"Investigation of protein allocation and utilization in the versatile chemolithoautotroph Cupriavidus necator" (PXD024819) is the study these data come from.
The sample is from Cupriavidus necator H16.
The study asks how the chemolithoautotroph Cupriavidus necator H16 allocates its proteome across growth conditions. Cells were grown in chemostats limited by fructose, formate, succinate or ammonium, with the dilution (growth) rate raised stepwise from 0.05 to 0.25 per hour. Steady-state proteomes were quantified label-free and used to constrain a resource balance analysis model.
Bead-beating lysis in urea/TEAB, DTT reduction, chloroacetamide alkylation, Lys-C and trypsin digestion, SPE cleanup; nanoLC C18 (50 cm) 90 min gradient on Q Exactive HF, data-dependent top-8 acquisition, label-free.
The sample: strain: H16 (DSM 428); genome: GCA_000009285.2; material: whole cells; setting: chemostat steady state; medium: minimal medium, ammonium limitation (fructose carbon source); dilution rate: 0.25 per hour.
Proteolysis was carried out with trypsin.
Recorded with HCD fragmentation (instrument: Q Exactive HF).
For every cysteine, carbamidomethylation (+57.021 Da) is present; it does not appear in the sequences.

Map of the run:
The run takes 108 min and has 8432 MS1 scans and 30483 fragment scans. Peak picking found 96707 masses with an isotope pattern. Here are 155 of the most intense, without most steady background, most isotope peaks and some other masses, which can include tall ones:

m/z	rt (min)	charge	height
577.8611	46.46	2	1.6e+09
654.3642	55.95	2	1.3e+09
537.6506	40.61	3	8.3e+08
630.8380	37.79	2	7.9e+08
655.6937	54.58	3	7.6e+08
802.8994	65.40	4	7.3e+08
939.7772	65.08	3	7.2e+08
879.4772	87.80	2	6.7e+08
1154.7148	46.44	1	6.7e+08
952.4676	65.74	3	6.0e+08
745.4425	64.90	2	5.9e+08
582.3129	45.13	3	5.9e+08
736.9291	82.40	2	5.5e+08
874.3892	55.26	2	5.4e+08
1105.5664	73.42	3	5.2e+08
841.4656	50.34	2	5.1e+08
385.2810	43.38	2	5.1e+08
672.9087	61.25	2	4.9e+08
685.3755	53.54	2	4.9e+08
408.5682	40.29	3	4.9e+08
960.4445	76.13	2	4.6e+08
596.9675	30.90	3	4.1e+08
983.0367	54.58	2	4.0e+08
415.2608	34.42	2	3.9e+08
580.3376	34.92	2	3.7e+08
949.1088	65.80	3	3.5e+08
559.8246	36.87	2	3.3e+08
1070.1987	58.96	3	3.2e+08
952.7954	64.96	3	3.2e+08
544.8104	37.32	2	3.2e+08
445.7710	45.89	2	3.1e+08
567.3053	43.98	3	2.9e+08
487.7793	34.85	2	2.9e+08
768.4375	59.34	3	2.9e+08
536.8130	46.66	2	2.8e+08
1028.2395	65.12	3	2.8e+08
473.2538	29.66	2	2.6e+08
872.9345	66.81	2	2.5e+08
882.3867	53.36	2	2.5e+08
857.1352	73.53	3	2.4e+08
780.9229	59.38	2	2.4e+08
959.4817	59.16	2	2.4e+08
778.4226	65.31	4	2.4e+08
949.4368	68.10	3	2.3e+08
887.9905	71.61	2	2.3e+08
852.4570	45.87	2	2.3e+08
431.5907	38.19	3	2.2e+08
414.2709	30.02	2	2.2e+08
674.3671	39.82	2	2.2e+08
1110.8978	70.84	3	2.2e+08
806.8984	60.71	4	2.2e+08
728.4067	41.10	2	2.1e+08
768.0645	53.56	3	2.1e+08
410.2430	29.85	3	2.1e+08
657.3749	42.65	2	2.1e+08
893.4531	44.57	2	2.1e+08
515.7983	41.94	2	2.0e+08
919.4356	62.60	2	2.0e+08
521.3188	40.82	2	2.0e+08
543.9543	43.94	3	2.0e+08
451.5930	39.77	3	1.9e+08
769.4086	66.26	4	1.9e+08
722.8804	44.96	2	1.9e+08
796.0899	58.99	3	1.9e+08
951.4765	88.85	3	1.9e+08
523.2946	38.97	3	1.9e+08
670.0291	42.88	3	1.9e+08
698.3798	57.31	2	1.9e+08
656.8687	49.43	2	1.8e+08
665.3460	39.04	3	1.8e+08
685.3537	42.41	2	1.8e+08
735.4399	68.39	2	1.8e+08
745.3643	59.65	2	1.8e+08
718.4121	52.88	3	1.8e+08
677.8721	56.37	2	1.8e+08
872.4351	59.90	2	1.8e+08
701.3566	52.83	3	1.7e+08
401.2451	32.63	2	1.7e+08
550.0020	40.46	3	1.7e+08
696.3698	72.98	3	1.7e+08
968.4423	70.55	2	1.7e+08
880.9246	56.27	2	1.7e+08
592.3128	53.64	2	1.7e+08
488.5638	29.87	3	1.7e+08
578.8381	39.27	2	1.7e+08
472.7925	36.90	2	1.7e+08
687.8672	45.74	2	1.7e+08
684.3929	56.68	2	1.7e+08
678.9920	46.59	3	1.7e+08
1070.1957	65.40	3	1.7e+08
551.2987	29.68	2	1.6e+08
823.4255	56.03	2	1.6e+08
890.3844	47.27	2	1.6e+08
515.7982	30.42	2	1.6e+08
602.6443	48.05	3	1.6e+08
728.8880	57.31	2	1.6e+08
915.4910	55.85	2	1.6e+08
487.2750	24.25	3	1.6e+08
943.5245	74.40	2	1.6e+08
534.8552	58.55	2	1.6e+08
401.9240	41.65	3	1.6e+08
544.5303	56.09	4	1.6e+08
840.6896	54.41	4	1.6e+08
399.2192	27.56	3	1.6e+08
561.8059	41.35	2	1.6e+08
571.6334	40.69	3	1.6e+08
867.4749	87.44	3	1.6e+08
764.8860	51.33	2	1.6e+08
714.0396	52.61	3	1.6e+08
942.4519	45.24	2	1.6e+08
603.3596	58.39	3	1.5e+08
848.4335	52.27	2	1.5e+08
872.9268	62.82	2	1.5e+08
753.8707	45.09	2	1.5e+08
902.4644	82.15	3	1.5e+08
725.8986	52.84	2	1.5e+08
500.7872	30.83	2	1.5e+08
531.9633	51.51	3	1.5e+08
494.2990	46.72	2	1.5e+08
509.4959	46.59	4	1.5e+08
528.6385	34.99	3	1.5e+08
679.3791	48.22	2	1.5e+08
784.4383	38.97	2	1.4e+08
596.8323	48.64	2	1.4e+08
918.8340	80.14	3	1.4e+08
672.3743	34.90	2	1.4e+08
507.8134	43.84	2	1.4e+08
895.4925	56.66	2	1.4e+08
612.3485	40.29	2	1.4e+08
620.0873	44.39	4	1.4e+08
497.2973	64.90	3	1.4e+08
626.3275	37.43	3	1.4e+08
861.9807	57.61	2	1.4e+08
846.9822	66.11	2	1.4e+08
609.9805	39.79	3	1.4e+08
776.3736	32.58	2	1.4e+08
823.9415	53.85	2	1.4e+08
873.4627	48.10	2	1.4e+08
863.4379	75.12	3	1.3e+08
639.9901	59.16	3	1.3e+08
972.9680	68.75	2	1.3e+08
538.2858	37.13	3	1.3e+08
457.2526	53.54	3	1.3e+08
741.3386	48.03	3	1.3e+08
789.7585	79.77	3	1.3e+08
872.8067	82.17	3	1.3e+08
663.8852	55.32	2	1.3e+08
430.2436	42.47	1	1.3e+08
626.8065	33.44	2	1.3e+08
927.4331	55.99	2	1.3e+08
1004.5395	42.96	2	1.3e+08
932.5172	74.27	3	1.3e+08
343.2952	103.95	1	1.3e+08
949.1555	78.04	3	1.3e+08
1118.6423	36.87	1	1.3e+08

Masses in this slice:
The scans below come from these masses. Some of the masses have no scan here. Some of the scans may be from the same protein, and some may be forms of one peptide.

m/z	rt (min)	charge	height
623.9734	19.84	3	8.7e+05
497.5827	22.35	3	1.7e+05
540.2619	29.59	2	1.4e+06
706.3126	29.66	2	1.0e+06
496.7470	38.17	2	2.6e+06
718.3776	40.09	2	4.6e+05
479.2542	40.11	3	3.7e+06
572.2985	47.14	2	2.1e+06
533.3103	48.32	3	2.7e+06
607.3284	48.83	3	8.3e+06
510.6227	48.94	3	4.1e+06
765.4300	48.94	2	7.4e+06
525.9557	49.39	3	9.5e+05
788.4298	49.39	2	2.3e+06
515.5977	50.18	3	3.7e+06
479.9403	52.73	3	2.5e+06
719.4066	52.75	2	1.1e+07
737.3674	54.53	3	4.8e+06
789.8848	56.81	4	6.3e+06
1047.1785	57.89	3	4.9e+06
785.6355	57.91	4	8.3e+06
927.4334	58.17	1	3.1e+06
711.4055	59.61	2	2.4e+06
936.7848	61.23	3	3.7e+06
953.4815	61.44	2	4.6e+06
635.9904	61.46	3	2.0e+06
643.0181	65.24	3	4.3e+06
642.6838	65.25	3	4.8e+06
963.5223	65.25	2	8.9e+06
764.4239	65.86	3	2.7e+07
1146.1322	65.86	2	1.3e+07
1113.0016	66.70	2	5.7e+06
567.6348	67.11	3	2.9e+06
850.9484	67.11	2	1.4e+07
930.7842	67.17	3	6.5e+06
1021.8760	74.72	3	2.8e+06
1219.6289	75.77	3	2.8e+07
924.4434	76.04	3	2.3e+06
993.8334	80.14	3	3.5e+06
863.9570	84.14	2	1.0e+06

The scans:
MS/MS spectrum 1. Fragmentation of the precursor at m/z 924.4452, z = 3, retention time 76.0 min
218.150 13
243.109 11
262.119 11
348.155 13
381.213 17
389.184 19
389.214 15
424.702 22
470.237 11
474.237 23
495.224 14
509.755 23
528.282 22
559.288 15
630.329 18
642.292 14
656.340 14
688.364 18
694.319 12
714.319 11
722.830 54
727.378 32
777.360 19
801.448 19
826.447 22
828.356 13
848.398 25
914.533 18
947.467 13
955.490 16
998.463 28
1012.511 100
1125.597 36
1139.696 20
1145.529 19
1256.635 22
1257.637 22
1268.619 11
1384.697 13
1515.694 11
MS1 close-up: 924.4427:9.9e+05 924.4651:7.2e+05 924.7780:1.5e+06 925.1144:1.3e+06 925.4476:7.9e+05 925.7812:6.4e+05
Peak labels: y2 at 218.150, y3 at 381.213, y4 at 528.282, y5 at 656.340, y6 at 727.378, y7 at 826.447, y8 at 955.490, y9 at 1012.511, y10 at 1125.597, y11 at 1256.635, y13 at 1384.697, b3 at 348.155, b4 at 495.224, b5 at 642.292, b7 at 828.356, b9 at 998.463, b10 at 1145.529, b14 at 1515.694, NQ internal at 243.109, FN internal at 262.119, y11 M+1 at 1257.637
Matches:
#1 SPYFFN[Deamidated]AGLFNQGAMLGEVAQFYAK, probability 95%
From: Orotate phosphoribosyltransferase (pyrE, Q0KF45)

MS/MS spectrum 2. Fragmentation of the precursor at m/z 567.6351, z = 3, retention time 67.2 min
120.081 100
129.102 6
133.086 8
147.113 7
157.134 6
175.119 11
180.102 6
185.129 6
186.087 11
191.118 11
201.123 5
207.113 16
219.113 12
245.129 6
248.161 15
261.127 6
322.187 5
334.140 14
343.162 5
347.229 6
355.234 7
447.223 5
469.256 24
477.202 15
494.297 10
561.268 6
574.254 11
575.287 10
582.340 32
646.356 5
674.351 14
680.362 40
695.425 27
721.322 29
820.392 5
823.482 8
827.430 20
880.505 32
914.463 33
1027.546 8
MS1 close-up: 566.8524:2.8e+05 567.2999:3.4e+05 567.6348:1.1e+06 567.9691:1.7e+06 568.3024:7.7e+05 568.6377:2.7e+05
Peak labels: y1 at 147.113, y2 at 248.161, y3 at 347.229, y4 at 494.297, y6 at 680.362, y7 at 827.430, y8 at 914.463, y9 at 1027.546, b2 at 219.113, b4 at 447.223, b6 at 575.287, b7 at 674.351, y1-H2O at 129.102, a2 at 191.118, a7 at 646.356, AL-CO internal at 157.134, AL internal at 185.129, LS internal at 201.123, FGE internal at 334.140, DAGV internal at 343.162, immonium F at 120.081
Matches:
#1 FALDAGVLSFGEFVTK, probability 98%
From: Orotate phosphoribosyltransferase (pyrE, Q0KF45)

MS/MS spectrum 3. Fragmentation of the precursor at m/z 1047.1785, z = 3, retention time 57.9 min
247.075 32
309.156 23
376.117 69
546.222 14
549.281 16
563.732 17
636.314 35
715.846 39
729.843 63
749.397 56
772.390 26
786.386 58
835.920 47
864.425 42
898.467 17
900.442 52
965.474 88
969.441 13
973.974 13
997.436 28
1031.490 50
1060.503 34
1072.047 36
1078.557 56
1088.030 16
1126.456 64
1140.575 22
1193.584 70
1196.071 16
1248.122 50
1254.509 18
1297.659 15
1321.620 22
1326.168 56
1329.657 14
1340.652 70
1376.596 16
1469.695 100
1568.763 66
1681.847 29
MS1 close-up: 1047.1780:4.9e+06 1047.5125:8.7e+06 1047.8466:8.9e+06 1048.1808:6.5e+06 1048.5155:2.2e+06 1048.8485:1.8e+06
Peak labels: y4 at 549.281, y5 at 636.314, y6 at 749.397, y7 at 864.425, y8 at 965.474, y9 at 1078.557, y10 at 1193.584, y11 at 1340.652, y12 at 1469.695, y13 at 1568.763, y14 at 1681.847, y18^2 at 1072.047, y19^2 at 1140.575, y21^2 at 1248.122, y22^2 at 1297.659, y23^2 at 1326.168, b2 at 247.075, b3 at 376.117, b5 at 546.222, b9 at 997.436, b12 at 1321.620, b13^2 at 729.843, b14^2 at 786.386, b15^2 at 835.920, b16^2 at 900.442, b17^2 at 973.974, b18^2 at 1031.490, b19^2 at 1088.030, b21^2 at 1196.071, a9 at 969.441
Matches:
#1 MDELGVTNHPNLHLVEFDLTDLSTCIR, probability 99%
From: GDP-mannose 4,6-dehydratase (gmd, Q0K7P5)

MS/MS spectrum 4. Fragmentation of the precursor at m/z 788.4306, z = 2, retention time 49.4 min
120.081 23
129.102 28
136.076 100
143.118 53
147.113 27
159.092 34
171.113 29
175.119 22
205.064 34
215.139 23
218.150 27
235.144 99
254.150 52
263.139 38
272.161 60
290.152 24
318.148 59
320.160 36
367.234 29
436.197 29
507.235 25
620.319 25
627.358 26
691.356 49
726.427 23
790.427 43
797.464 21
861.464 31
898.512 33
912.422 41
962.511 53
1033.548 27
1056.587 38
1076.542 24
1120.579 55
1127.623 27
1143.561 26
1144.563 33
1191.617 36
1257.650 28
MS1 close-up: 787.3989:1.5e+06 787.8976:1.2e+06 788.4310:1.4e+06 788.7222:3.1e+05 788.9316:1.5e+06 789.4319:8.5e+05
Peak labels: y1 at 175.119, y4 at 436.197, y5 at 507.235, y6 at 620.319, y7 at 691.356, y8 at 790.427, y9 at 861.464, y10 at 962.511, y11 at 1033.548, y12 at 1120.579, y13 at 1191.617, b2 at 171.113, b3 at 272.161, y7-CH4SO at 627.358, y8-CH4SO at 726.427, y9-CH4SO at 797.464, y10-CH4SO at 898.512, y12-CH4SO at 1056.587, y13-CH4SO at 1127.623, b3-H2O at 254.150, b4-H2O at 367.234, a2 at 143.118, GM[Oxidation] internal at 205.064, IT internal at 215.139
Matches:
#1 GITLASATAVALAGM[Oxidation]GR, probability 99%
From: Orotate phosphoribosyltransferase (pyrE, Q0KF45)

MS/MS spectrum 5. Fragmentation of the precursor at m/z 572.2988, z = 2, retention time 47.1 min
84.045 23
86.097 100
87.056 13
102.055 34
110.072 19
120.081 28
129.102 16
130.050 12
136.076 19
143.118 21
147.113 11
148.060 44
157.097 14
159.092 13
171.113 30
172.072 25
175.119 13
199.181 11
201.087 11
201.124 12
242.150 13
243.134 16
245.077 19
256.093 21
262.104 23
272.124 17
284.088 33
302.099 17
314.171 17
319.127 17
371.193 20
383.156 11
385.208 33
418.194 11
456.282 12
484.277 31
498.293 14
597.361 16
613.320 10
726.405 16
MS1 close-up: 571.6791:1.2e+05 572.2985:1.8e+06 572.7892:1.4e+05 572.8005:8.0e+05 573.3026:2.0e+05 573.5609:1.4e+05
Peak labels: y1 at 148.060, y2 at 262.104, y3 at 319.127, y4 at 418.194, b2 at 171.113, b3 at 242.150, b4 at 371.193, b5 at 484.277, b6 at 597.361, b7 at 726.405, y1-H2O at 130.050, y2-NH3 at 245.077, y3-NH3 at 302.099, a2 at 143.118, a5 at 456.282, VG-CO internal at 129.102, VG internal at 157.097, GN internal at 172.072, AE internal at 201.087, EL internal at 243.134, AAE internal at 272.124, AEL internal at 314.171, AAEL internal at 385.208, immonium E-H2O at 84.045, immonium L/I at 86.097, immonium N at 87.056, immonium E at 102.055
Matches:
#1 VAAELIEVGNE, probability 99%
From: Uncharacterized protein (H16_A2512, Q0K8S1)

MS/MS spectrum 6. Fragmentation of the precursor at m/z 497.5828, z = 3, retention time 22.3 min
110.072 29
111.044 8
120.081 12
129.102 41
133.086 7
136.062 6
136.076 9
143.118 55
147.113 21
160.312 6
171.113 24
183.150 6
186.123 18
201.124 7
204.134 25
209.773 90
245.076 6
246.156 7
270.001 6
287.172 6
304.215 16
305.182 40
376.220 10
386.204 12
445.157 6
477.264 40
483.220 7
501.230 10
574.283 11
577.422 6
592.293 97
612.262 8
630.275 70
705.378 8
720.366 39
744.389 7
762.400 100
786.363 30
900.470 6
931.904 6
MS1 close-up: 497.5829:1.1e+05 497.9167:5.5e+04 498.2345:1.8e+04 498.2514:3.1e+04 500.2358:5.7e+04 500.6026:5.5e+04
Peak labels: y1 at 147.113, y2 at 204.134, y3 at 305.182, y4 at 376.220, y5 at 477.264, y6 at 592.293, y7 at 705.378, y8 at 762.400, b2 at 186.123, b4 at 386.204, b5 at 501.230, b6 at 630.275, b8 at 786.363, y1-H2O at 129.102, y3-H2O at 287.172, y6-H2O at 574.283, y8-H2O at 744.389, b3-H2O^2 at 120.081, b5-H2O at 483.220, b6-H2O at 612.262, GL-CO internal at 143.118, GL internal at 171.113, ED internal at 245.076, AEDE internal at 445.157
Matches:
#1 GKAEDEVGLDTATGK, probability 99%
From: GDP-mannose 4,6-dehydratase (gmd, Q0K7P5)

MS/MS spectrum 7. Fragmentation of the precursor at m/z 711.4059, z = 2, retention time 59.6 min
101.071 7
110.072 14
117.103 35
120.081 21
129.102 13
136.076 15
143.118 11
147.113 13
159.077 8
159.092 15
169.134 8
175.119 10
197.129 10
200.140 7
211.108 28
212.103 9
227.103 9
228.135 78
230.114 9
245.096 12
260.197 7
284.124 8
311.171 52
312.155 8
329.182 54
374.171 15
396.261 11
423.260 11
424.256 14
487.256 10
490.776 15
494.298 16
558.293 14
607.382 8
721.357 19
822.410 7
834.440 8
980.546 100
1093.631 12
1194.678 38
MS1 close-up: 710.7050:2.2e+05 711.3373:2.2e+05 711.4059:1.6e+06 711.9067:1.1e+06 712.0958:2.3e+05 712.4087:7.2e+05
Peak labels: y1 at 147.113, y2 at 260.197, y3 at 423.260, y4 at 494.298, y5 at 607.382, y8 at 980.546, y8^2 at 490.776, y9 at 1093.631, y10 at 1194.678, b2 at 228.135, b3 at 329.182, y1-H2O at 129.102, b2-NH3 at 211.108, b3-H2O at 311.171, b3-NH3 at 312.155, b4-H2O at 424.256, a2 at 200.140, QT-H2O internal at 212.103, PE internal at 227.103, QT internal at 230.114, PEF internal at 374.171, LPEF internal at 487.256, PEFIA internal at 558.293, PEFIAY internal at 721.357, immonium Q at 101.071, immonium F at 120.081, immonium Y at 136.076
Matches:
#1 VQTLPEFIAYLK, probability 99%
From: Probable extra-cytoplasmic solute receptor (H16_A1646, Q0KB43)

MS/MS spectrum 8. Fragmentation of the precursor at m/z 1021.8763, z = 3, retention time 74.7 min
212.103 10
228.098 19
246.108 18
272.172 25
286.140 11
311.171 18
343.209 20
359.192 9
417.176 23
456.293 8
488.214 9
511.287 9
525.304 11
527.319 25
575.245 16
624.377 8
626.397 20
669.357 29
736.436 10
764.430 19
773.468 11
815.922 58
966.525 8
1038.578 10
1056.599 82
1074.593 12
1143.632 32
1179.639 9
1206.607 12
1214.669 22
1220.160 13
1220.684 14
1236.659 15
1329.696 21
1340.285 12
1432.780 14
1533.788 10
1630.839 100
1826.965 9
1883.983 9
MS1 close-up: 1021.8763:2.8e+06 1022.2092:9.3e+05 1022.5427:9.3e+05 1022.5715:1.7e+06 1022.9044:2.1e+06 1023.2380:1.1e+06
Peak labels: y2 at 272.172, y3 at 343.209, y4 at 456.293, y6 at 626.397, y7 at 773.468, y9 at 1056.599, y10 at 1143.632, y11 at 1214.669, y12 at 1329.696, y14 at 1533.788, y15 at 1630.839, y15^2 at 815.922, y17 at 1826.965, y18 at 1883.983, b3 at 246.108, b4 at 359.192, b7 at 669.357, b10 at 966.525, b13 at 1179.639, b14 at 1236.659, b16 at 1432.780, b3-H2O at 228.098, PN internal at 212.103, PNV internal at 311.171, PGFD internal at 417.176, PGFDA internal at 488.214, PTVAAA internal at 511.287, PGFDAS internal at 575.245
Matches:
#1 SSALPNVPTVAAAGPVPGFDASPWFGLLAPR isolated at M+1, probability 99%
From: Probable extra-cytoplasmic solute receptor (H16_A1646, Q0KB43)

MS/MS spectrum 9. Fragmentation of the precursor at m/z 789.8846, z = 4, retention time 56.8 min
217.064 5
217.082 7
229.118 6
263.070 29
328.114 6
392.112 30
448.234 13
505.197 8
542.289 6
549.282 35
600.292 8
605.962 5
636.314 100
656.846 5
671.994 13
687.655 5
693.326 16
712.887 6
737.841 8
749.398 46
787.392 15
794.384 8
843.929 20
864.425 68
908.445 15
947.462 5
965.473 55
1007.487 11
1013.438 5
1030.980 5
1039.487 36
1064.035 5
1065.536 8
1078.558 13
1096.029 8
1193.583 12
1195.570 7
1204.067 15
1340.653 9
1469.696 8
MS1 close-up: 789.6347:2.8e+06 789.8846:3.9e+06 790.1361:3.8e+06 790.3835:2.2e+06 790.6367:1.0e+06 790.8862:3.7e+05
Peak labels: y3 at 448.234, y4 at 549.282, y5 at 636.314, y6 at 749.398, y7 at 864.425, y8 at 965.473, y9 at 1078.558, y10 at 1193.583, y11 at 1340.653, y12 at 1469.696, b2 at 263.070, b3 at 392.112, b4 at 505.197, b9 at 1013.438, b13^2 at 737.841, b14^2 at 794.384, b16^2 at 908.445, b16^3 at 605.962, b18^2 at 1039.487, b18^3 at 693.326, b19^2 at 1096.029, b21^2 at 1204.067, y8-H2O at 947.462, b3-CH4SO at 328.114, b18-NH3^2 at 1030.980, TD internal at 217.082, VE internal at 229.118
Matches:
#1 M[Oxidation]DELGVTNHPNLHLVEFDLTDLSTCIR isolated at M+1, probability 99%
From: GDP-mannose 4,6-dehydratase (gmd, Q0K7P5)

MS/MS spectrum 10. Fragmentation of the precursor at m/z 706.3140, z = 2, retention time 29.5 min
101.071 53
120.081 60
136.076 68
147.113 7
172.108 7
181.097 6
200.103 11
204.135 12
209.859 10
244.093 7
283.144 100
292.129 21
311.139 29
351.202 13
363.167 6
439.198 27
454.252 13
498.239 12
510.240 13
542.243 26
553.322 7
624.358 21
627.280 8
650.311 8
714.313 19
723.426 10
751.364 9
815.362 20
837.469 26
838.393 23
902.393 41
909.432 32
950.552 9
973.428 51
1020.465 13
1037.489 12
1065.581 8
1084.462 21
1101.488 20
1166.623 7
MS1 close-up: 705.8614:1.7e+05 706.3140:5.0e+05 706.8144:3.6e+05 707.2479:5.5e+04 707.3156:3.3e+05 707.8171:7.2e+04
Peak labels: y1 at 147.113, y2 at 204.135, y3 at 351.202, y4 at 498.239, y5 at 627.280, y6 at 714.313, y7 at 815.362, y8 at 902.393, y9 at 973.428, y10 at 1101.488, b2 at 311.139, b3 at 439.198, b4 at 510.240, y6-CH4SO at 650.311, y7-CH4SO at 751.364, y8-CH4SO at 838.393, y9-CH4SO at 909.432, y10-CH4SO at 1037.489, y10-NH3 at 1084.462, y10-H2O^2 at 542.243, a2 at 283.144, QA-CO internal at 172.108, QA internal at 200.103, YQ internal at 292.129, YQA internal at 363.167, immonium Q at 101.071, immonium F at 120.081, immonium Y at 136.076
Matches:
#1 FYQASTSEM[Oxidation]FGK, probability 99%
From: GDP-mannose 4,6-dehydratase (gmd, Q0K7P5)

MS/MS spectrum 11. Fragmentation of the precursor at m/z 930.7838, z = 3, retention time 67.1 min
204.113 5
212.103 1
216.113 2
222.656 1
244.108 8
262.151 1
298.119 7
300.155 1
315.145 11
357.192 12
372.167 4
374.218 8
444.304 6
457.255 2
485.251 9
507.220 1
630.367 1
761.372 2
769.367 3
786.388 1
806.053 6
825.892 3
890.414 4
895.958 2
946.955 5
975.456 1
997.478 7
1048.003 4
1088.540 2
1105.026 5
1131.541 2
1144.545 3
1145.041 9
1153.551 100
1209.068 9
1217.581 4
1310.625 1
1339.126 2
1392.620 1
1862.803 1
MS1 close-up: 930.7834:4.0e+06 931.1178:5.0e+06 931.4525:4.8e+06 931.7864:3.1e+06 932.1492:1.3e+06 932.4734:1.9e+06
Peak labels: y3 at 444.304, y3^2 at 222.656, y5 at 630.367, y12^2 at 761.372, y13^2 at 825.892, y14^2 at 890.414, y15^2 at 946.955, y16^2 at 997.478, y17^2 at 1048.003, y18^2 at 1105.026, y19^2 at 1153.551, y20^2 at 1217.581, y21^2 at 1310.625, y22^2 at 1339.126, b3 at 357.192, b4 at 485.251, y19-H2O^2 at 1144.545, y19-NH3^2 at 1145.041, y20-NH3^2 at 1209.068, a4 at 457.255, PN internal at 212.103, GW-CO internal at 216.113, GW internal at 244.108, VEA internal at 300.155, WQ internal at 315.145, GWQ internal at 372.167
Matches:
#1 LGWQPNTTLEELCQMMVEADLRR, probability 99%
From: GDP-mannose 4,6-dehydratase (gmd, Q0K7P5)

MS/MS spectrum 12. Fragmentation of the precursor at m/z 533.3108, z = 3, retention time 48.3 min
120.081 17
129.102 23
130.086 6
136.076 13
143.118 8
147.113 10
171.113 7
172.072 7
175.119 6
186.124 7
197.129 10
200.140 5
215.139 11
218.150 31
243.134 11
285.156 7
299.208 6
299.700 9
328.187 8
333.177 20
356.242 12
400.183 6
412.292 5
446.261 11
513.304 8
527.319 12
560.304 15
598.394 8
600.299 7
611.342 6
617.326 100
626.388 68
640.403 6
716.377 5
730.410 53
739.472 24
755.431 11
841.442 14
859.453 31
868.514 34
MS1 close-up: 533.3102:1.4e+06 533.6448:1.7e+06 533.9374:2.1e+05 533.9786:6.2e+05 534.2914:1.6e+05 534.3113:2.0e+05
Peak labels: y1 at 147.113, y2 at 218.150, y3 at 333.177, y4 at 446.261, y5 at 560.304, y6 at 617.326, y7 at 730.410, y8 at 859.453, b2 at 171.113, b3 at 299.208, b4 at 412.292, b5 at 527.319, b6 at 626.388, b7 at 739.472, b8 at 868.514, y1-H2O at 129.102, y1-NH3 at 130.086, y2-H2O at 200.140, y6-NH3 at 600.299, y8-H2O at 841.442, a2 at 143.118, a6 at 598.394, GN internal at 172.072, GK internal at 186.124, LE-CO internal at 215.139, LE internal at 243.134, LGN internal at 285.156, LDV internal at 328.187, GNLD internal at 400.183
Matches:
#1 LGKLDVLELGNLDAK, probability 99%
From: GDP-mannose 4,6-dehydratase (gmd, Q0K7P5)

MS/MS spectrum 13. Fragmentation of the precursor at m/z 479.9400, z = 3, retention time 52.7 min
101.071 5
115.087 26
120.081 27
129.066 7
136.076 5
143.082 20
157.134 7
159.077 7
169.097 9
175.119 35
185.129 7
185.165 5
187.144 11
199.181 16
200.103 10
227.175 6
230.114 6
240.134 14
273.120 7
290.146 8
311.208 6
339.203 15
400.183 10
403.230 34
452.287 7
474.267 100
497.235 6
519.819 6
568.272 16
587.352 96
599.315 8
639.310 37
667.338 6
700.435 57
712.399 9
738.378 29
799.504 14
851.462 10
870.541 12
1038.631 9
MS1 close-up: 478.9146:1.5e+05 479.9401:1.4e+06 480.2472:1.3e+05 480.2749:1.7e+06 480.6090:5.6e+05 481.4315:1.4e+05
Peak labels: y1 at 175.119, y2 at 290.146, y3 at 403.230, y4 at 474.267, y5 at 587.352, y6 at 700.435, y7 at 799.504, y8 at 870.541, y10 at 1038.631, y10^2 at 519.819, b2 at 143.082, b3 at 200.103, b5 at 400.183, b6 at 497.235, b7 at 568.272, b8 at 639.310, b9 at 738.378, b10 at 851.462, y2-NH3 at 273.120, a2 at 115.087, AG-CO internal at 101.071, AG internal at 129.066, IA-CO internal at 157.134, PA internal at 169.097, IA internal at 185.129, LI-CO internal at 199.181, LI internal at 227.175, PAA internal at 240.134, PAAV internal at 339.203, PAAVL internal at 452.287
Matches:
#1 AAGAEPAAVLIALDR, probability 99%
From: Orotate phosphoribosyltransferase (pyrE, Q0KF45)

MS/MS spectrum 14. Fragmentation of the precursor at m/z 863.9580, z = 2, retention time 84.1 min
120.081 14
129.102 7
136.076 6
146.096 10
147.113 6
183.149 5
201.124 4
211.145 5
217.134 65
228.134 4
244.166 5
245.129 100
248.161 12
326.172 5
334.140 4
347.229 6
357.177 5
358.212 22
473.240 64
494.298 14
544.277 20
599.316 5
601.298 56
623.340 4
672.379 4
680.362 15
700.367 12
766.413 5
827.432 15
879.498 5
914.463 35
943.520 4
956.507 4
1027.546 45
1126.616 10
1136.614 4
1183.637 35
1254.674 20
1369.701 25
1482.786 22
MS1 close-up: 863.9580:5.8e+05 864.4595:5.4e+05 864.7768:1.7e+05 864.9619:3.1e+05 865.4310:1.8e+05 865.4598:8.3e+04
Against scan 2, this peptide measures about 26.02 Da heavier. Recurring here: that scan's y1, y2, y3, y4, y6, y7, y8 and y9. Moved by the same mass: scan 2's b2 to 245.129, b4 to 473.240, b6 to 601.298, b7 to 700.367.
Peak labels: y1 at 147.113, y2 at 248.161, y3 at 347.229, y4 at 494.298, y5 at 623.340, y6 at 680.362, y7 at 827.432, y8 at 914.463, y9 at 1027.546, y10 at 1126.616, y11 at 1183.637, y12 at 1254.674, y13 at 1369.701, y14 at 1482.786, b2 at 245.129, b3 at 358.212, b4 at 473.240, b5 at 544.277, b6 at 601.298, b7 at 700.367, y1-H2O at 129.102, a1 at 146.096, a2 at 217.134, LS internal at 201.124, AGV internal at 228.134, FGE internal at 334.140, LDAG internal at 357.177, immonium F at 120.081
Matches:
#1 [Delta:H(2)C(2)]-FALDAGVLSFGEFVTK, probability 90%
From: Orotate phosphoribosyltransferase (pyrE, Q0KF45)

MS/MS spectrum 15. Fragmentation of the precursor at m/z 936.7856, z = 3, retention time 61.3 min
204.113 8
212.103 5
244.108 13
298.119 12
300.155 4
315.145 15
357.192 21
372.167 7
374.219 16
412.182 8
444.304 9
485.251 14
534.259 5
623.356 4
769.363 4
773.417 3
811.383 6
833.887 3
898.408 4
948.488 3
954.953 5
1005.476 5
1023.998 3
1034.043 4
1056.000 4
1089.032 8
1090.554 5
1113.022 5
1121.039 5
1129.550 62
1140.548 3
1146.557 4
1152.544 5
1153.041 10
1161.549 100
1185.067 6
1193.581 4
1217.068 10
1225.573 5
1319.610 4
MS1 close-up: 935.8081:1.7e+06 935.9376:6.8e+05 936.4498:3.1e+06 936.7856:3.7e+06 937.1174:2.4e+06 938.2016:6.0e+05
Peak labels: y3 at 444.304, y12^2 at 769.363, y13^2 at 833.887, y14^2 at 898.408, y15^2 at 954.953, y16^2 at 1005.476, y17^2 at 1056.000, y18^2 at 1113.022, y19^2 at 1161.549, y20^2 at 1225.573, b3 at 357.192, b4 at 485.251, y17-CH4SO^2 at 1023.998, y19-CH4SO^2 at 1129.550, y19-H2O^2 at 1152.544, y19-NH3^2 at 1153.041, y20-CH4SO^2 at 1193.581, y20-NH3^2 at 1217.068, PN internal at 212.103, GW internal at 244.108, VEA internal at 300.155, WQ internal at 315.145, GWQ internal at 372.167
Matches:
#1 LGWQPNTTLEELCQMM[Oxidation]VEADLRR isolated at M+2, probability 45%
#2 LGWQPNTTLEELCQM[Oxidation]MVEADLRR isolated at M+2, probability 45%
The doubt is over which residue is modified.
From: GDP-mannose 4,6-dehydratase (gmd, Q0K7P5)

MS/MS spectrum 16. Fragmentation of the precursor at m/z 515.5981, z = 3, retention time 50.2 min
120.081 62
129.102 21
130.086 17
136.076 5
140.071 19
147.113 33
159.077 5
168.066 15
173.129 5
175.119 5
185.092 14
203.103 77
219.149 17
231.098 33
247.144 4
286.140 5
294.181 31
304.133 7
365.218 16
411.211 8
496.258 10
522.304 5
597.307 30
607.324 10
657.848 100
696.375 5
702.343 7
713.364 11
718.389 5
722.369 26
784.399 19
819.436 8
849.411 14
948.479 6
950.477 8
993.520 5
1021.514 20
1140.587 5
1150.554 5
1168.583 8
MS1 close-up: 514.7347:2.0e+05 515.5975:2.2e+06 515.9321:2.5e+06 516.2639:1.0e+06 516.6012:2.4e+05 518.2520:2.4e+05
Peak labels: y1 at 147.113, y2 at 294.181, y3 at 365.218, y4 at 496.258, y5 at 597.307, y6 at 696.375, y10^2 at 607.324, y11^2 at 657.848, y12^2 at 722.369, b2 at 231.098, b6 at 702.343, b7 at 849.411, b8 at 948.479, y1-H2O at 129.102, y1-NH3 at 130.086, y12-H2O^2 at 713.364, a2 at 203.103, FV-CO internal at 219.149, FV internal at 247.144, TMA internal at 304.133, immonium F at 120.081
Matches:
#1 TETVRDFVTMAFK, probability 99%
From: GDP-mannose 4,6-dehydratase (gmd, Q0K7P5)

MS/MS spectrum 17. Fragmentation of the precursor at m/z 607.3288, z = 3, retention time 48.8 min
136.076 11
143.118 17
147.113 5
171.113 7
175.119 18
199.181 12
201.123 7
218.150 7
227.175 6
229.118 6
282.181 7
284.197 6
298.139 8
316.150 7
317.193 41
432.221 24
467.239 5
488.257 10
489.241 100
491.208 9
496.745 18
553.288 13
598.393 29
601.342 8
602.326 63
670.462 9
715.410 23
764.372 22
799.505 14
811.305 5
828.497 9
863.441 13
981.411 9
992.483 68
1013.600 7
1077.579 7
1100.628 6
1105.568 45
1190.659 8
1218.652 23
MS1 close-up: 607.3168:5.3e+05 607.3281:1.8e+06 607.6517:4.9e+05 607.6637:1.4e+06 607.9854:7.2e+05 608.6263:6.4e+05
Peak labels: y1 at 175.119, y3 at 317.193, y4 at 432.221, y5 at 489.241, y6 at 602.326, y7 at 715.410, y8 at 828.497, b3 at 467.239, b6 at 764.372, b7 at 863.441, b8 at 992.483, b8^2 at 496.745, b9 at 1105.568, b9^2 at 553.288, b10 at 1218.652, a9 at 1077.579, a10 at 1190.659, IG-CO internal at 143.118, IG internal at 171.113, LL-CO internal at 199.181, EV-CO internal at 201.123, LL internal at 227.175, EV internal at 229.118, LIG internal at 284.197, PAE internal at 298.139, immonium Y at 136.076
Matches:
#1 FYRPAEVELLIGN[Deamidated]AAR, probability 99%
From: GDP-mannose 4,6-dehydratase (gmd, Q0K7P5)

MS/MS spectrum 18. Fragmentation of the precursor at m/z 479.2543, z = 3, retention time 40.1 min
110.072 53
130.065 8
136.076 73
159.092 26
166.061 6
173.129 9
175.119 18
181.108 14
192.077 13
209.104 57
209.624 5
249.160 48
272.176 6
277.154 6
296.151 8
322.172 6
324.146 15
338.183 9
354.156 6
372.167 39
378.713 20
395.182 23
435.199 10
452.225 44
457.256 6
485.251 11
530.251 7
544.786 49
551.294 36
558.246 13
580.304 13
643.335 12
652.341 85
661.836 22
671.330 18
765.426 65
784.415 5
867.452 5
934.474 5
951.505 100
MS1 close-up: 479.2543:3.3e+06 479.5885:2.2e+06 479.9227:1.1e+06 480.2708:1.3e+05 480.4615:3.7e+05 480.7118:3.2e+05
Peak labels: y1 at 175.119, y2 at 338.183, y3 at 452.225, y4 at 551.294, y5 at 652.341, y6 at 765.426, y7 at 951.505, y8^2 at 544.786, y9^2 at 580.304, y10^2 at 661.836, b2 at 277.154, b4 at 485.251, b5 at 671.330, b6 at 784.415, y3-NH3 at 435.199, y7-NH3 at 934.474, b7-H2O at 867.452, a2 at 249.160, a4 at 457.256, a5 at 643.335, AH-CO internal at 181.108, AH internal at 209.104, HW-CO internal at 296.151, HW internal at 324.146, YAH internal at 372.167, AHW internal at 395.182, YAHW internal at 558.246, immonium H at 110.072, immonium Y at 136.076, immonium W at 159.092
Matches:
#1 LYAHWITVNYR, probability 99%
From: GDP-mannose 4,6-dehydratase (gmd, Q0K7P5)

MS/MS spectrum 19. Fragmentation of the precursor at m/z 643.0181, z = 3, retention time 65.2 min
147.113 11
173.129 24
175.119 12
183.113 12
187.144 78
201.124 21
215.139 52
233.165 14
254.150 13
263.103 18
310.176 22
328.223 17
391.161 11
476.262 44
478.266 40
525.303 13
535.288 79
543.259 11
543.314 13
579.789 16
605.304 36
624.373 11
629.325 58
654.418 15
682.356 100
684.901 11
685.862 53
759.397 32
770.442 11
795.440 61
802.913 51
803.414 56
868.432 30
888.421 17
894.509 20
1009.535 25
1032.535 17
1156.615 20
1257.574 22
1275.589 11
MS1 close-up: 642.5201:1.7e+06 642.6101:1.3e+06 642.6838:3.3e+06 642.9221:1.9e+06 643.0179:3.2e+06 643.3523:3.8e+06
Peak labels: y1 at 147.113, y2 at 310.176, y4 at 478.266, y5 at 535.288, y6 at 682.356, y7 at 795.440, y8 at 894.509, y9 at 1009.535, y10 at 1156.615, b2 at 215.139, b3 at 328.223, b6 at 543.314, b8 at 770.442, b10 at 1032.535, b6-H2O at 525.303, b7-H2O at 624.373, a2 at 187.144, FD internal at 263.103, QFD internal at 391.161
Matches:
#1 TLLASGVQFDVLFGPAYK isolated at M+1, probability 99%
From: Orotate phosphoribosyltransferase (pyrE, Q0KF45)

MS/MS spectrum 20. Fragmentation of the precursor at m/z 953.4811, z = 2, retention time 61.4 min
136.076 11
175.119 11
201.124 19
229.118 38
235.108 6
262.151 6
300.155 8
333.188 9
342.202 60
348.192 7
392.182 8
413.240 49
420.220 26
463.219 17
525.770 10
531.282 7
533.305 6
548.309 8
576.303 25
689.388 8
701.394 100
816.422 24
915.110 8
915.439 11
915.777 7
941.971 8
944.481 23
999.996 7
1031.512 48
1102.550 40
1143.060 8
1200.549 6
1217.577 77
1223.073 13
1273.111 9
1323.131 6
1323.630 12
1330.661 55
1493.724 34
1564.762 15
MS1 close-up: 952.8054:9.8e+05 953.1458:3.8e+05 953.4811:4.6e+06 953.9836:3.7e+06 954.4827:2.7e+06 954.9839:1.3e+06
Peak labels: y1 at 175.119, y2 at 262.151, y3 at 333.188, y4 at 420.220, y5 at 533.305, y7 at 701.394, y8 at 816.422, y9 at 944.481, y10 at 1031.512, y11 at 1102.550, y12 at 1217.577, y13 at 1330.661, y14 at 1493.724, y15 at 1564.762, b2 at 229.118, b3 at 342.202, b4 at 413.240, b5 at 576.303, b6 at 689.388, y12-NH3 at 1200.549, a2 at 201.124, a5 at 548.309, AY internal at 235.108, LDA internal at 300.155, LAY internal at 348.192, YLD internal at 392.182, AYLD internal at 463.219, immonium Y at 136.076
Matches:
#1 DLLAYLDASQDPALSASR, probability 99%
From: Orotate phosphoribosyltransferase (pyrE, Q0KF45)

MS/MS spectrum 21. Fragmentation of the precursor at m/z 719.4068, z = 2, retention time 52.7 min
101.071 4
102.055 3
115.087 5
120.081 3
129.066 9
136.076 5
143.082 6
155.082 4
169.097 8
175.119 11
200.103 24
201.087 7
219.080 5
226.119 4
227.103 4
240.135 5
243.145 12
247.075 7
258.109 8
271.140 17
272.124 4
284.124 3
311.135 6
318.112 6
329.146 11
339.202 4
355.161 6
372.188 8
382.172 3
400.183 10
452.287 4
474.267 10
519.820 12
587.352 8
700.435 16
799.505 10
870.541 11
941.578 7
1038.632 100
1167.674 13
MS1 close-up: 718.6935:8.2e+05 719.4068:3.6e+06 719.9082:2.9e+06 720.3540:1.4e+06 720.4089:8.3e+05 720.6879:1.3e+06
The same neutral mass as scan 13, in a different charge state and at about the same time. Recurring here: scan 13's y1, y4, y5, y6, y7, y8, y10 and y10^2.
Peak labels: y1 at 175.119, y4 at 474.267, y5 at 587.352, y6 at 700.435, y7 at 799.505, y8 at 870.541, y9 at 941.578, y10 at 1038.632, y10^2 at 519.820, y11 at 1167.674, b2 at 143.082, b3 at 200.103, b4 at 271.140, b5 at 400.183, b5-H2O at 382.172, a2 at 115.087, a4 at 243.145, a5 at 372.188, AG-CO internal at 101.071, AG internal at 129.066, PA internal at 169.097, AE internal at 201.087, EP internal at 227.103, PAA internal at 240.135, GAE internal at 258.109, AGAE internal at 329.146, PAAV internal at 339.202, GAEP internal at 355.161, PAAVL internal at 452.287, immonium E at 102.055
Matches:
#1 AAGAEPAAVLIALDR, probability 99%
From: Orotate phosphoribosyltransferase (pyrE, Q0KF45)

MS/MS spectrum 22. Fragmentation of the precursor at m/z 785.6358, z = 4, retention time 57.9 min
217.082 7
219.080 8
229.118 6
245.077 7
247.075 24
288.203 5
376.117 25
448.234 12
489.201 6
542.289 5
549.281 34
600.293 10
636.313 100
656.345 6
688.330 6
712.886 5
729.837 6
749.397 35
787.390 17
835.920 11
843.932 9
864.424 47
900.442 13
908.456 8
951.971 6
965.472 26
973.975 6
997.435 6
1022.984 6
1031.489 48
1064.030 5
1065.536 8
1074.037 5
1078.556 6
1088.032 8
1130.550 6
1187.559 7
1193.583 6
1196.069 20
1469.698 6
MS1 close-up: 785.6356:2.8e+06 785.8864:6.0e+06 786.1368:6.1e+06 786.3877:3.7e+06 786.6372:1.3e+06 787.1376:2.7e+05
The same neutral mass as scan 3, in a different charge state and at about the same time. Recurring here: scan 3's y4, y5, y6, y7, y8, y9, y10 and y12.
Peak labels: y2 at 288.203, y3 at 448.234, y4 at 549.281, y5 at 636.313, y6 at 749.397, y7 at 864.424, y8 at 965.472, y9 at 1078.556, y10 at 1193.583, y12 at 1469.698, b2 at 247.075, b3 at 376.117, b4 at 489.201, b9 at 997.435, b13^2 at 729.837, b15^2 at 835.920, b16^2 at 900.442, b17^2 at 973.975, b18^2 at 1031.489, b19^2 at 1088.032, b21^2 at 1196.069, b18-NH3^2 at 1022.984, b21-NH3^2 at 1187.559, a2 at 219.080, TD internal at 217.082, VE internal at 229.118, DE internal at 245.077
Matches:
#1 MDELGVTNHPNLHLVEFDLTDLSTCIR, probability 99%
From: GDP-mannose 4,6-dehydratase (gmd, Q0K7P5)

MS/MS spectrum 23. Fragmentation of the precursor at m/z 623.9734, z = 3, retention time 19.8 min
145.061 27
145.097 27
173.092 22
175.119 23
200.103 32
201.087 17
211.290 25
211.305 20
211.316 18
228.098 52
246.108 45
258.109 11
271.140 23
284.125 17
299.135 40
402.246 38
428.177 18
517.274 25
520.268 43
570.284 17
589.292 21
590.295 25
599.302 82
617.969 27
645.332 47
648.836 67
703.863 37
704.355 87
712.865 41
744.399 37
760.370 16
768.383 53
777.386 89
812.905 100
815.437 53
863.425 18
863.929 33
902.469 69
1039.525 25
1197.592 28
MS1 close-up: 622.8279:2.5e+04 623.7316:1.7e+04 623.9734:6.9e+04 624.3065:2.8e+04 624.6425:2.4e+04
Peak labels: y1 at 175.119, y3 at 402.246, y4 at 517.274, y5 at 645.332, y6 at 744.399, y7 at 815.437, y8 at 902.469, y9 at 1039.525, y9^2 at 520.268, y11 at 1197.592, y11^2 at 599.302, y12^2 at 648.836, y13^2 at 712.865, y14^2 at 777.386, y15^2 at 812.905, y16^2 at 863.425, b2 at 145.061, b3 at 246.108, y11-H2O^2 at 590.295, y13-H2O^2 at 703.863, y13-NH3^2 at 704.355, y14-H2O^2 at 768.383, b3-H2O at 228.098, b4-H2O at 299.135, b5-H2O at 428.177, prec-H2O^3 at 617.969, TA-CO internal at 145.097, TA internal at 173.092, AE internal at 201.087, EQ internal at 258.109, y16^2 M+1 at 863.929
Matches:
#1 SGTAEQVGTHSAVQDVQR, probability 99%
From: Orotate phosphoribosyltransferase (pyrE, Q0KF45)

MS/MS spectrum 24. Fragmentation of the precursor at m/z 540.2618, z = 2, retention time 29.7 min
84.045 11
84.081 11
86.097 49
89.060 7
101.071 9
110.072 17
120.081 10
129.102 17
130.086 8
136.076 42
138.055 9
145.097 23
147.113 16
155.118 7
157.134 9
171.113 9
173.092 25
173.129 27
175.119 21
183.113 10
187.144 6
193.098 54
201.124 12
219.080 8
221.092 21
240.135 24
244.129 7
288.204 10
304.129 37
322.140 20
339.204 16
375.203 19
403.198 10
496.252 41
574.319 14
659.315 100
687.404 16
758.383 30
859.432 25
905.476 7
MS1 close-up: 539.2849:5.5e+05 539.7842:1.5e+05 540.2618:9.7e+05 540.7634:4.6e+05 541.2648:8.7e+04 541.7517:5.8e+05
Peak labels: y1 at 175.119, y4 at 496.252, y5 at 659.315, y6 at 758.383, y7 at 859.432, b2 at 221.092, b3 at 322.140, b3-H2O at 304.129, b4-H2O at 403.198, a2 at 193.098, TV-CO internal at 173.129, TV-H2O internal at 183.113, TV internal at 201.124, immonium Y at 136.076
Matches:
#1 GYTVYGTYR, probability 99%
From: GDP-mannose 4,6-dehydratase (gmd, Q0K7P5)

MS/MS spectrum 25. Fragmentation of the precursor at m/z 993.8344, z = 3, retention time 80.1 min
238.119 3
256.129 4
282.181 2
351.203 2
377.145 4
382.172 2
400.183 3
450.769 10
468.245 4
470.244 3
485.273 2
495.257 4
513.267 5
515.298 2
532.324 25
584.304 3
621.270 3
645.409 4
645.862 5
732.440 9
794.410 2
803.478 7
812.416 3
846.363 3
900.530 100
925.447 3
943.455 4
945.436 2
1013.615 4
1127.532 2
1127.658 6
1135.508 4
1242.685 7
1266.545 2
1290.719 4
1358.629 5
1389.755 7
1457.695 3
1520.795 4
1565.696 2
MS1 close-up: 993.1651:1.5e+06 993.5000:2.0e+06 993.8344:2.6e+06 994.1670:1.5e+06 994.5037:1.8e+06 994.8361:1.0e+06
Peak labels: y4 at 532.324, y5 at 645.409, y6 at 732.440, y7 at 803.478, y8 at 900.530, y8^2 at 450.769, y9 at 1013.615, y10 at 1127.658, y11 at 1242.685, y12 at 1389.755, y13 at 1520.795, b5 at 400.183, b6 at 513.267, b7 at 584.304, b9 at 812.416, b10 at 943.455, b15 at 1358.629, b16 at 1457.695, y4-NH3 at 515.298, b5-H2O at 382.172, b6-H2O at 495.257, b9-H2O at 794.410, b10-H2O at 925.447, a6 at 485.273, SPA-H2O internal at 238.119, SPA internal at 256.129, PAI internal at 282.181, FDN internal at 377.145, PAIAD internal at 468.245
Matches:
#1 GSSPAIADLMGGSVDVMFDNLPASLPFIR isolated at M+2, probability 99%
From: Probable extra-cytoplasmic solute receptor (H16_A1646, Q0KB43)

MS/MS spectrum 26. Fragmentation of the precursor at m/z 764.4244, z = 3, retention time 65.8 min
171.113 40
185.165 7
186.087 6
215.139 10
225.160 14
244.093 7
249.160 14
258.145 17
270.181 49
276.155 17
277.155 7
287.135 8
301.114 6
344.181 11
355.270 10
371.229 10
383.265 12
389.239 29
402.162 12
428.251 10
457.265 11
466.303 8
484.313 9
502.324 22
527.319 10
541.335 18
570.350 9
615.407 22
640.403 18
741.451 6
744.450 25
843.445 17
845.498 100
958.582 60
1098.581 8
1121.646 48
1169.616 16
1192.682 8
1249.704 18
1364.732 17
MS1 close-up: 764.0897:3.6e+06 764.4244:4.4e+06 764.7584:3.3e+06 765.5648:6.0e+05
Peak labels: y2 at 276.155, y3 at 389.239, y4 at 502.324, y5 at 615.407, y6 at 744.450, y7 at 845.498, y8 at 958.582, y9 at 1121.646, y10 at 1192.682, y11 at 1249.704, y12 at 1364.732, b2 at 171.113, b3 at 270.181, b4 at 383.265, b5 at 484.313, b6 at 541.335, b7 at 640.403, b8 at 741.451, b12 at 1098.581, b13 at 1169.616, y2-H2O at 258.145, y3-H2O at 371.229, b5-H2O at 466.303, a4 at 355.270, GQ internal at 186.087, IT internal at 215.139, QD internal at 244.093, YL-CO internal at 249.160, YL internal at 277.155, TGQ internal at 287.135, GQD internal at 301.114, LTE internal at 344.181, TGQD internal at 402.162, LTEL internal at 457.265
Matches:
#1 VAVITGVTGQDGAYLTELLLEK isolated at M+1, probability 99%
From: GDP-mannose 4,6-dehydratase (gmd, Q0K7P5)

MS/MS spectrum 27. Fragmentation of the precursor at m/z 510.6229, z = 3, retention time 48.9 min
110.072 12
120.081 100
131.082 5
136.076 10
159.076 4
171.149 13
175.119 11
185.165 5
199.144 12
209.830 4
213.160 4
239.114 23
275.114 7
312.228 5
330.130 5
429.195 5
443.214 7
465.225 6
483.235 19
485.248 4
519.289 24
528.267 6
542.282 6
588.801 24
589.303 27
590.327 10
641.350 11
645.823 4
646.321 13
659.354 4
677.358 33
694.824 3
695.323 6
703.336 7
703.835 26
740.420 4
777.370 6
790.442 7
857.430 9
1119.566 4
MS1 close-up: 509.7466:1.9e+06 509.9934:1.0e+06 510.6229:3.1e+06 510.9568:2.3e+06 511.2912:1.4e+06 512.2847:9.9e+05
Peak labels: y1 at 175.119, y5 at 519.289, y6 at 590.327, y7 at 677.358, y8 at 790.442, y11 at 1119.566, b2 at 199.144, b3 at 312.228, b6 at 641.350, b7 at 740.420, y7-H2O at 659.354, a2 at 171.149, VDD internal at 330.130, VDDV internal at 429.195, IVDD internal at 443.214
Matches:
#1 VVIVDDVISAGTSVR, probability 99%
From: Orotate phosphoribosyltransferase (pyrE, Q0KF45)

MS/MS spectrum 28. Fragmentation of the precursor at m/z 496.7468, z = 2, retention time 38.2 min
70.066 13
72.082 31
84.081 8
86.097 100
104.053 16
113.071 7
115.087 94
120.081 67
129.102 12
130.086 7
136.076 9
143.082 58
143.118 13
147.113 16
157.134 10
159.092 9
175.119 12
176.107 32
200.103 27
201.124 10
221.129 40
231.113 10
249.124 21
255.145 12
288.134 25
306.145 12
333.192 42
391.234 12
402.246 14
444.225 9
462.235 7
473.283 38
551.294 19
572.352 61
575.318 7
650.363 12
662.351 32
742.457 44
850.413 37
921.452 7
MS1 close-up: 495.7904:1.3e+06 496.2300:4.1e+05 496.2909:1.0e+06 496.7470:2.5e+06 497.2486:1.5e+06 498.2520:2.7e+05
Peak labels: y1 at 147.113, y2 at 333.192, y3 at 462.235, y4 at 575.318, y5 at 662.351, y7 at 850.413, y8 at 921.452, b2 at 143.082, b3 at 200.103, y1-H2O at 129.102, y1-NH3 at 130.086, y3-H2O at 444.225, a2 at 115.087, SL internal at 201.124, immonium K-NH3 at 84.081, immonium L/I at 86.097, immonium M at 104.053, immonium W at 159.092
Matches:
#1 AAGMSLEWK, probability 99%
From: GDP-mannose 4,6-dehydratase (gmd, Q0K7P5)
Probable co-eluting peptide: FTGIVAAVGR (2+), giving y1 at 175.119, b2 at 249.124, b3 at 306.145, y4 at 402.246, y5 at 473.283, y6 at 572.352, y8 at 742.457

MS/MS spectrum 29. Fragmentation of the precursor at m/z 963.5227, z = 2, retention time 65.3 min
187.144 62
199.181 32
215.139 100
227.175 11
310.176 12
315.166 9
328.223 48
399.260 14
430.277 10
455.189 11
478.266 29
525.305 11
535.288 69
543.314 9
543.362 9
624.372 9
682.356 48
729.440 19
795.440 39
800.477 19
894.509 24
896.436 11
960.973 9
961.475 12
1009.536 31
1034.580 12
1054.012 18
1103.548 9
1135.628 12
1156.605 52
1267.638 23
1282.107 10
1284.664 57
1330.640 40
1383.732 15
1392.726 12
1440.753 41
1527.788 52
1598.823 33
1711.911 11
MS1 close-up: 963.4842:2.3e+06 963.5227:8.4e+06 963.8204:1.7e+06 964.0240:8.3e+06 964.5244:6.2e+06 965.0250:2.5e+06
Peak labels: y2 at 310.176, y4 at 478.266, y5 at 535.288, y6 at 682.356, y7 at 795.440, y8 at 894.509, y9 at 1009.536, y10 at 1156.605, y11 at 1284.664, y12 at 1383.732, y13 at 1440.753, y14 at 1527.788, y15 at 1598.823, y16 at 1711.911, b2 at 215.139, b3 at 328.223, b4 at 399.260, b6 at 543.314, y11-NH3 at 1267.638, b6-H2O at 525.305, b7-H2O at 624.372, a2 at 187.144, LL-CO internal at 199.181, LL internal at 227.175, ASGV internal at 315.166
Matches:
#1 TLLASGVQFDVLFGPAYK, probability 99%
From: Orotate phosphoribosyltransferase (pyrE, Q0KF45)

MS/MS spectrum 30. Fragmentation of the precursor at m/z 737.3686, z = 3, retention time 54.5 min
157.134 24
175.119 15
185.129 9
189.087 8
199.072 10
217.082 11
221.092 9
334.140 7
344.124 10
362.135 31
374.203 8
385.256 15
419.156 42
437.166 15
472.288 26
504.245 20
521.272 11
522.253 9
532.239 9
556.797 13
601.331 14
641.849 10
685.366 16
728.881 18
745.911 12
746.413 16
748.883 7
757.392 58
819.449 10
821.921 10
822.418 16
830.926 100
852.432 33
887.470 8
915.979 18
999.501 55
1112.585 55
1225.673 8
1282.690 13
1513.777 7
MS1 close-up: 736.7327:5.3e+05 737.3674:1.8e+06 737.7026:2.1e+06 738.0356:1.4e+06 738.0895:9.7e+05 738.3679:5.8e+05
Peak labels: y1 at 175.119, y3 at 385.256, y4 at 472.288, y5 at 601.331, y7 at 852.432, y8 at 999.501, y9 at 1112.585, y9^2 at 556.797, y10 at 1225.673, y11 at 1282.690, y11^2 at 641.849, y12^2 at 685.366, y13^2 at 728.881, y14 at 1513.777, y14^2 at 757.392, y15^2 at 830.926, y16^2 at 887.470, y17^2 at 915.979, b2 at 217.082, b4 at 437.166, y14-NH3^2 at 748.883, y15-H2O^2 at 821.921, y15-NH3^2 at 822.418, b2-H2O at 199.072, b3-H2O at 362.135, b4-H2O at 419.156, b5-H2O at 532.239, a2 at 189.087, YG internal at 221.092
Matches:
#1 ESYGIFGSSGILFNHESPLR, probability 99%
From: GDP-mannose 4,6-dehydratase (gmd, Q0K7P5)

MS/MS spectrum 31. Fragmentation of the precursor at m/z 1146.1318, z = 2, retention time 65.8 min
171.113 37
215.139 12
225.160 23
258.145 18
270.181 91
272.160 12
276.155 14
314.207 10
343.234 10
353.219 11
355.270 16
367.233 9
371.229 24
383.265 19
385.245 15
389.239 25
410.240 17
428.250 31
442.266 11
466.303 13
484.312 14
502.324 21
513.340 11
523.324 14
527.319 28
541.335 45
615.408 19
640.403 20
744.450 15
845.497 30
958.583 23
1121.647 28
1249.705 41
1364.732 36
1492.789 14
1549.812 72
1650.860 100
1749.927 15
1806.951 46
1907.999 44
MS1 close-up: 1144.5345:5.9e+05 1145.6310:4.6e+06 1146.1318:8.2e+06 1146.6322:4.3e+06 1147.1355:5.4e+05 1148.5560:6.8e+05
Peak labels: y2 at 276.155, y3 at 389.239, y4 at 502.324, y5 at 615.408, y6 at 744.450, y7 at 845.497, y8 at 958.583, y9 at 1121.647, y11 at 1249.705, y12 at 1364.732, y13 at 1492.789, y14 at 1549.812, y15 at 1650.860, y16 at 1749.927, y17 at 1806.951, y18 at 1907.999, b2 at 171.113, b3 at 270.181, b4 at 383.265, b5 at 484.312, b6 at 541.335, b7 at 640.403, y2-H2O at 258.145, y3-H2O at 371.229, b5-H2O at 466.303, b6-H2O at 523.324, a4 at 355.270, a6 at 513.340, IT internal at 215.139, ITG internal at 272.160, VIT internal at 314.207, AVIT internal at 385.245
Matches:
#1 VAVITGVTGQDGAYLTELLLEK isolated at M+1, probability 99%
From: GDP-mannose 4,6-dehydratase (gmd, Q0K7P5)

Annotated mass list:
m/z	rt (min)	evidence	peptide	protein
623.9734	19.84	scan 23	SGTAEQVGTHSAVQDVQR	pyrE
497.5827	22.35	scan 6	GKAEDEVGLDTATGK	gmd
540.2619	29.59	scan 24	GYTVYGTYR	gmd
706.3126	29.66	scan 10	FYQASTSEM[Oxidation]FGK	gmd
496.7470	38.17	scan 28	AAGMSLEWK	gmd
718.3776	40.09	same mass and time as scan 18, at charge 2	LYAHWITVNYR	gmd
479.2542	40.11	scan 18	LYAHWITVNYR	gmd
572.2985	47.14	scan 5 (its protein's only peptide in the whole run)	VAAELIEVGNE	Uncharacterized protein (Q0K8S1) (rests on one peptide)
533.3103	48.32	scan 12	LGKLDVLELGNLDAK	gmd
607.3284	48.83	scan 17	FYRPAEVELLIGN[Deamidated]AAR	gmd
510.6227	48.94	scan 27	VVIVDDVISAGTSVR	pyrE
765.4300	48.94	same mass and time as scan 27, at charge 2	VVIVDDVISAGTSVR	pyrE
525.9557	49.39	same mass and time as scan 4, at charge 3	GITLASATAVALAGM[Oxidation]GR	pyrE
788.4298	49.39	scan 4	GITLASATAVALAGM[Oxidation]GR	pyrE
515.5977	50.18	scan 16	TETVRDFVTMAFK	gmd
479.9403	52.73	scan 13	AAGAEPAAVLIALDR	pyrE
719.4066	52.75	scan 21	AAGAEPAAVLIALDR	pyrE
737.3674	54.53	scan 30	ESYGIFGSSGILFNHESPLR	gmd
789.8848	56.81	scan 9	M[Oxidation]DELGVTNHPNLHLVEFDLTDLSTCIR isolated at M+1	gmd
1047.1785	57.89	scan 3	MDELGVTNHPNLHLVEFDLTDLSTCIR	gmd
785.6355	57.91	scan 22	MDELGVTNHPNLHLVEFDLTDLSTCIR	gmd
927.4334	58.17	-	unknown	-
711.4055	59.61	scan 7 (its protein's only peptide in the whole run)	VQTLPEFIAYLK	Probable extra-cytoplasmic solute receptor (Q0KB43) (rests on one peptide)
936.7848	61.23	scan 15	LGWQPNTTLEELCQMM[Oxidation]VEADLRR isolated at M+2 (site uncertain)	gmd
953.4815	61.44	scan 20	DLLAYLDASQDPALSASR	pyrE
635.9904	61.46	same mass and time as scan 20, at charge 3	DLLAYLDASQDPALSASR	pyrE
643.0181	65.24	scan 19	TLLASGVQFDVLFGPAYK isolated at M+1	pyrE
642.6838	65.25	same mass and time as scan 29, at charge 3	TLLASGVQFDVLFGPAYK	pyrE
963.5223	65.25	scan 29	TLLASGVQFDVLFGPAYK	pyrE
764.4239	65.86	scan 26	VAVITGVTGQDGAYLTELLLEK isolated at M+1	gmd
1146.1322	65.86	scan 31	VAVITGVTGQDGAYLTELLLEK isolated at M+1	gmd
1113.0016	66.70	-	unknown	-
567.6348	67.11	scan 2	FALDAGVLSFGEFVTK	pyrE
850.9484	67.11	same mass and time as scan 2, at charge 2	FALDAGVLSFGEFVTK	pyrE
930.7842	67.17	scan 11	LGWQPNTTLEELCQMMVEADLRR	gmd
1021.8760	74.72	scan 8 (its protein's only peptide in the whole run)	SSALPNVPTVAAAGPVPGFDASPWFGLLAPR isolated at M+1	Probable extra-cytoplasmic solute receptor (Q0KB43) (rests on one peptide)
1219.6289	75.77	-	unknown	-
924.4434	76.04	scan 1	SPYFFN[Deamidated]AGLFNQGAMLGEVAQFYAK	pyrE
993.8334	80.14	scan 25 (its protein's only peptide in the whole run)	GSSPAIADLMGGSVDVMFDNLPASLPFIR isolated at M+2	Probable extra-cytoplasmic solute receptor (Q0KB43) (rests on one peptide)
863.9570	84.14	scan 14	[Delta:H(2)C(2)]-FALDAGVLSFGEFVTK	pyrE

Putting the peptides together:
- Scans 1, 2, 4, 13, 14, 19, 20, 21, 23, 27 and 29: 8 peptides of Orotate phosphoribosyltransferase (pyrE, Q0KF45). These scans cover residues 19-34, 39-98, 127-141, 149-163, 167-184 and 198-215 of its 227 residues.
- Scans 3, 6, 9, 10, 11, 12, 15, 16, 17, 18, 22, 24, 26, 28, 30 and 31: 12 peptides of GDP-mannose 4,6-dehydratase (gmd, Q0K7P5). These scans cover residues 5-35, 45-71, 124-135, 158-188, 206-220, 252-288, 297-312 and 317-339 of its 346 residues.
- Scans 7, 8 and 25: 3 peptides of Probable extra-cytoplasmic solute receptor (H16_A1646, Q0KB43). These scans cover residues 142-153, 192-220 and 235-265 of its 330 residues.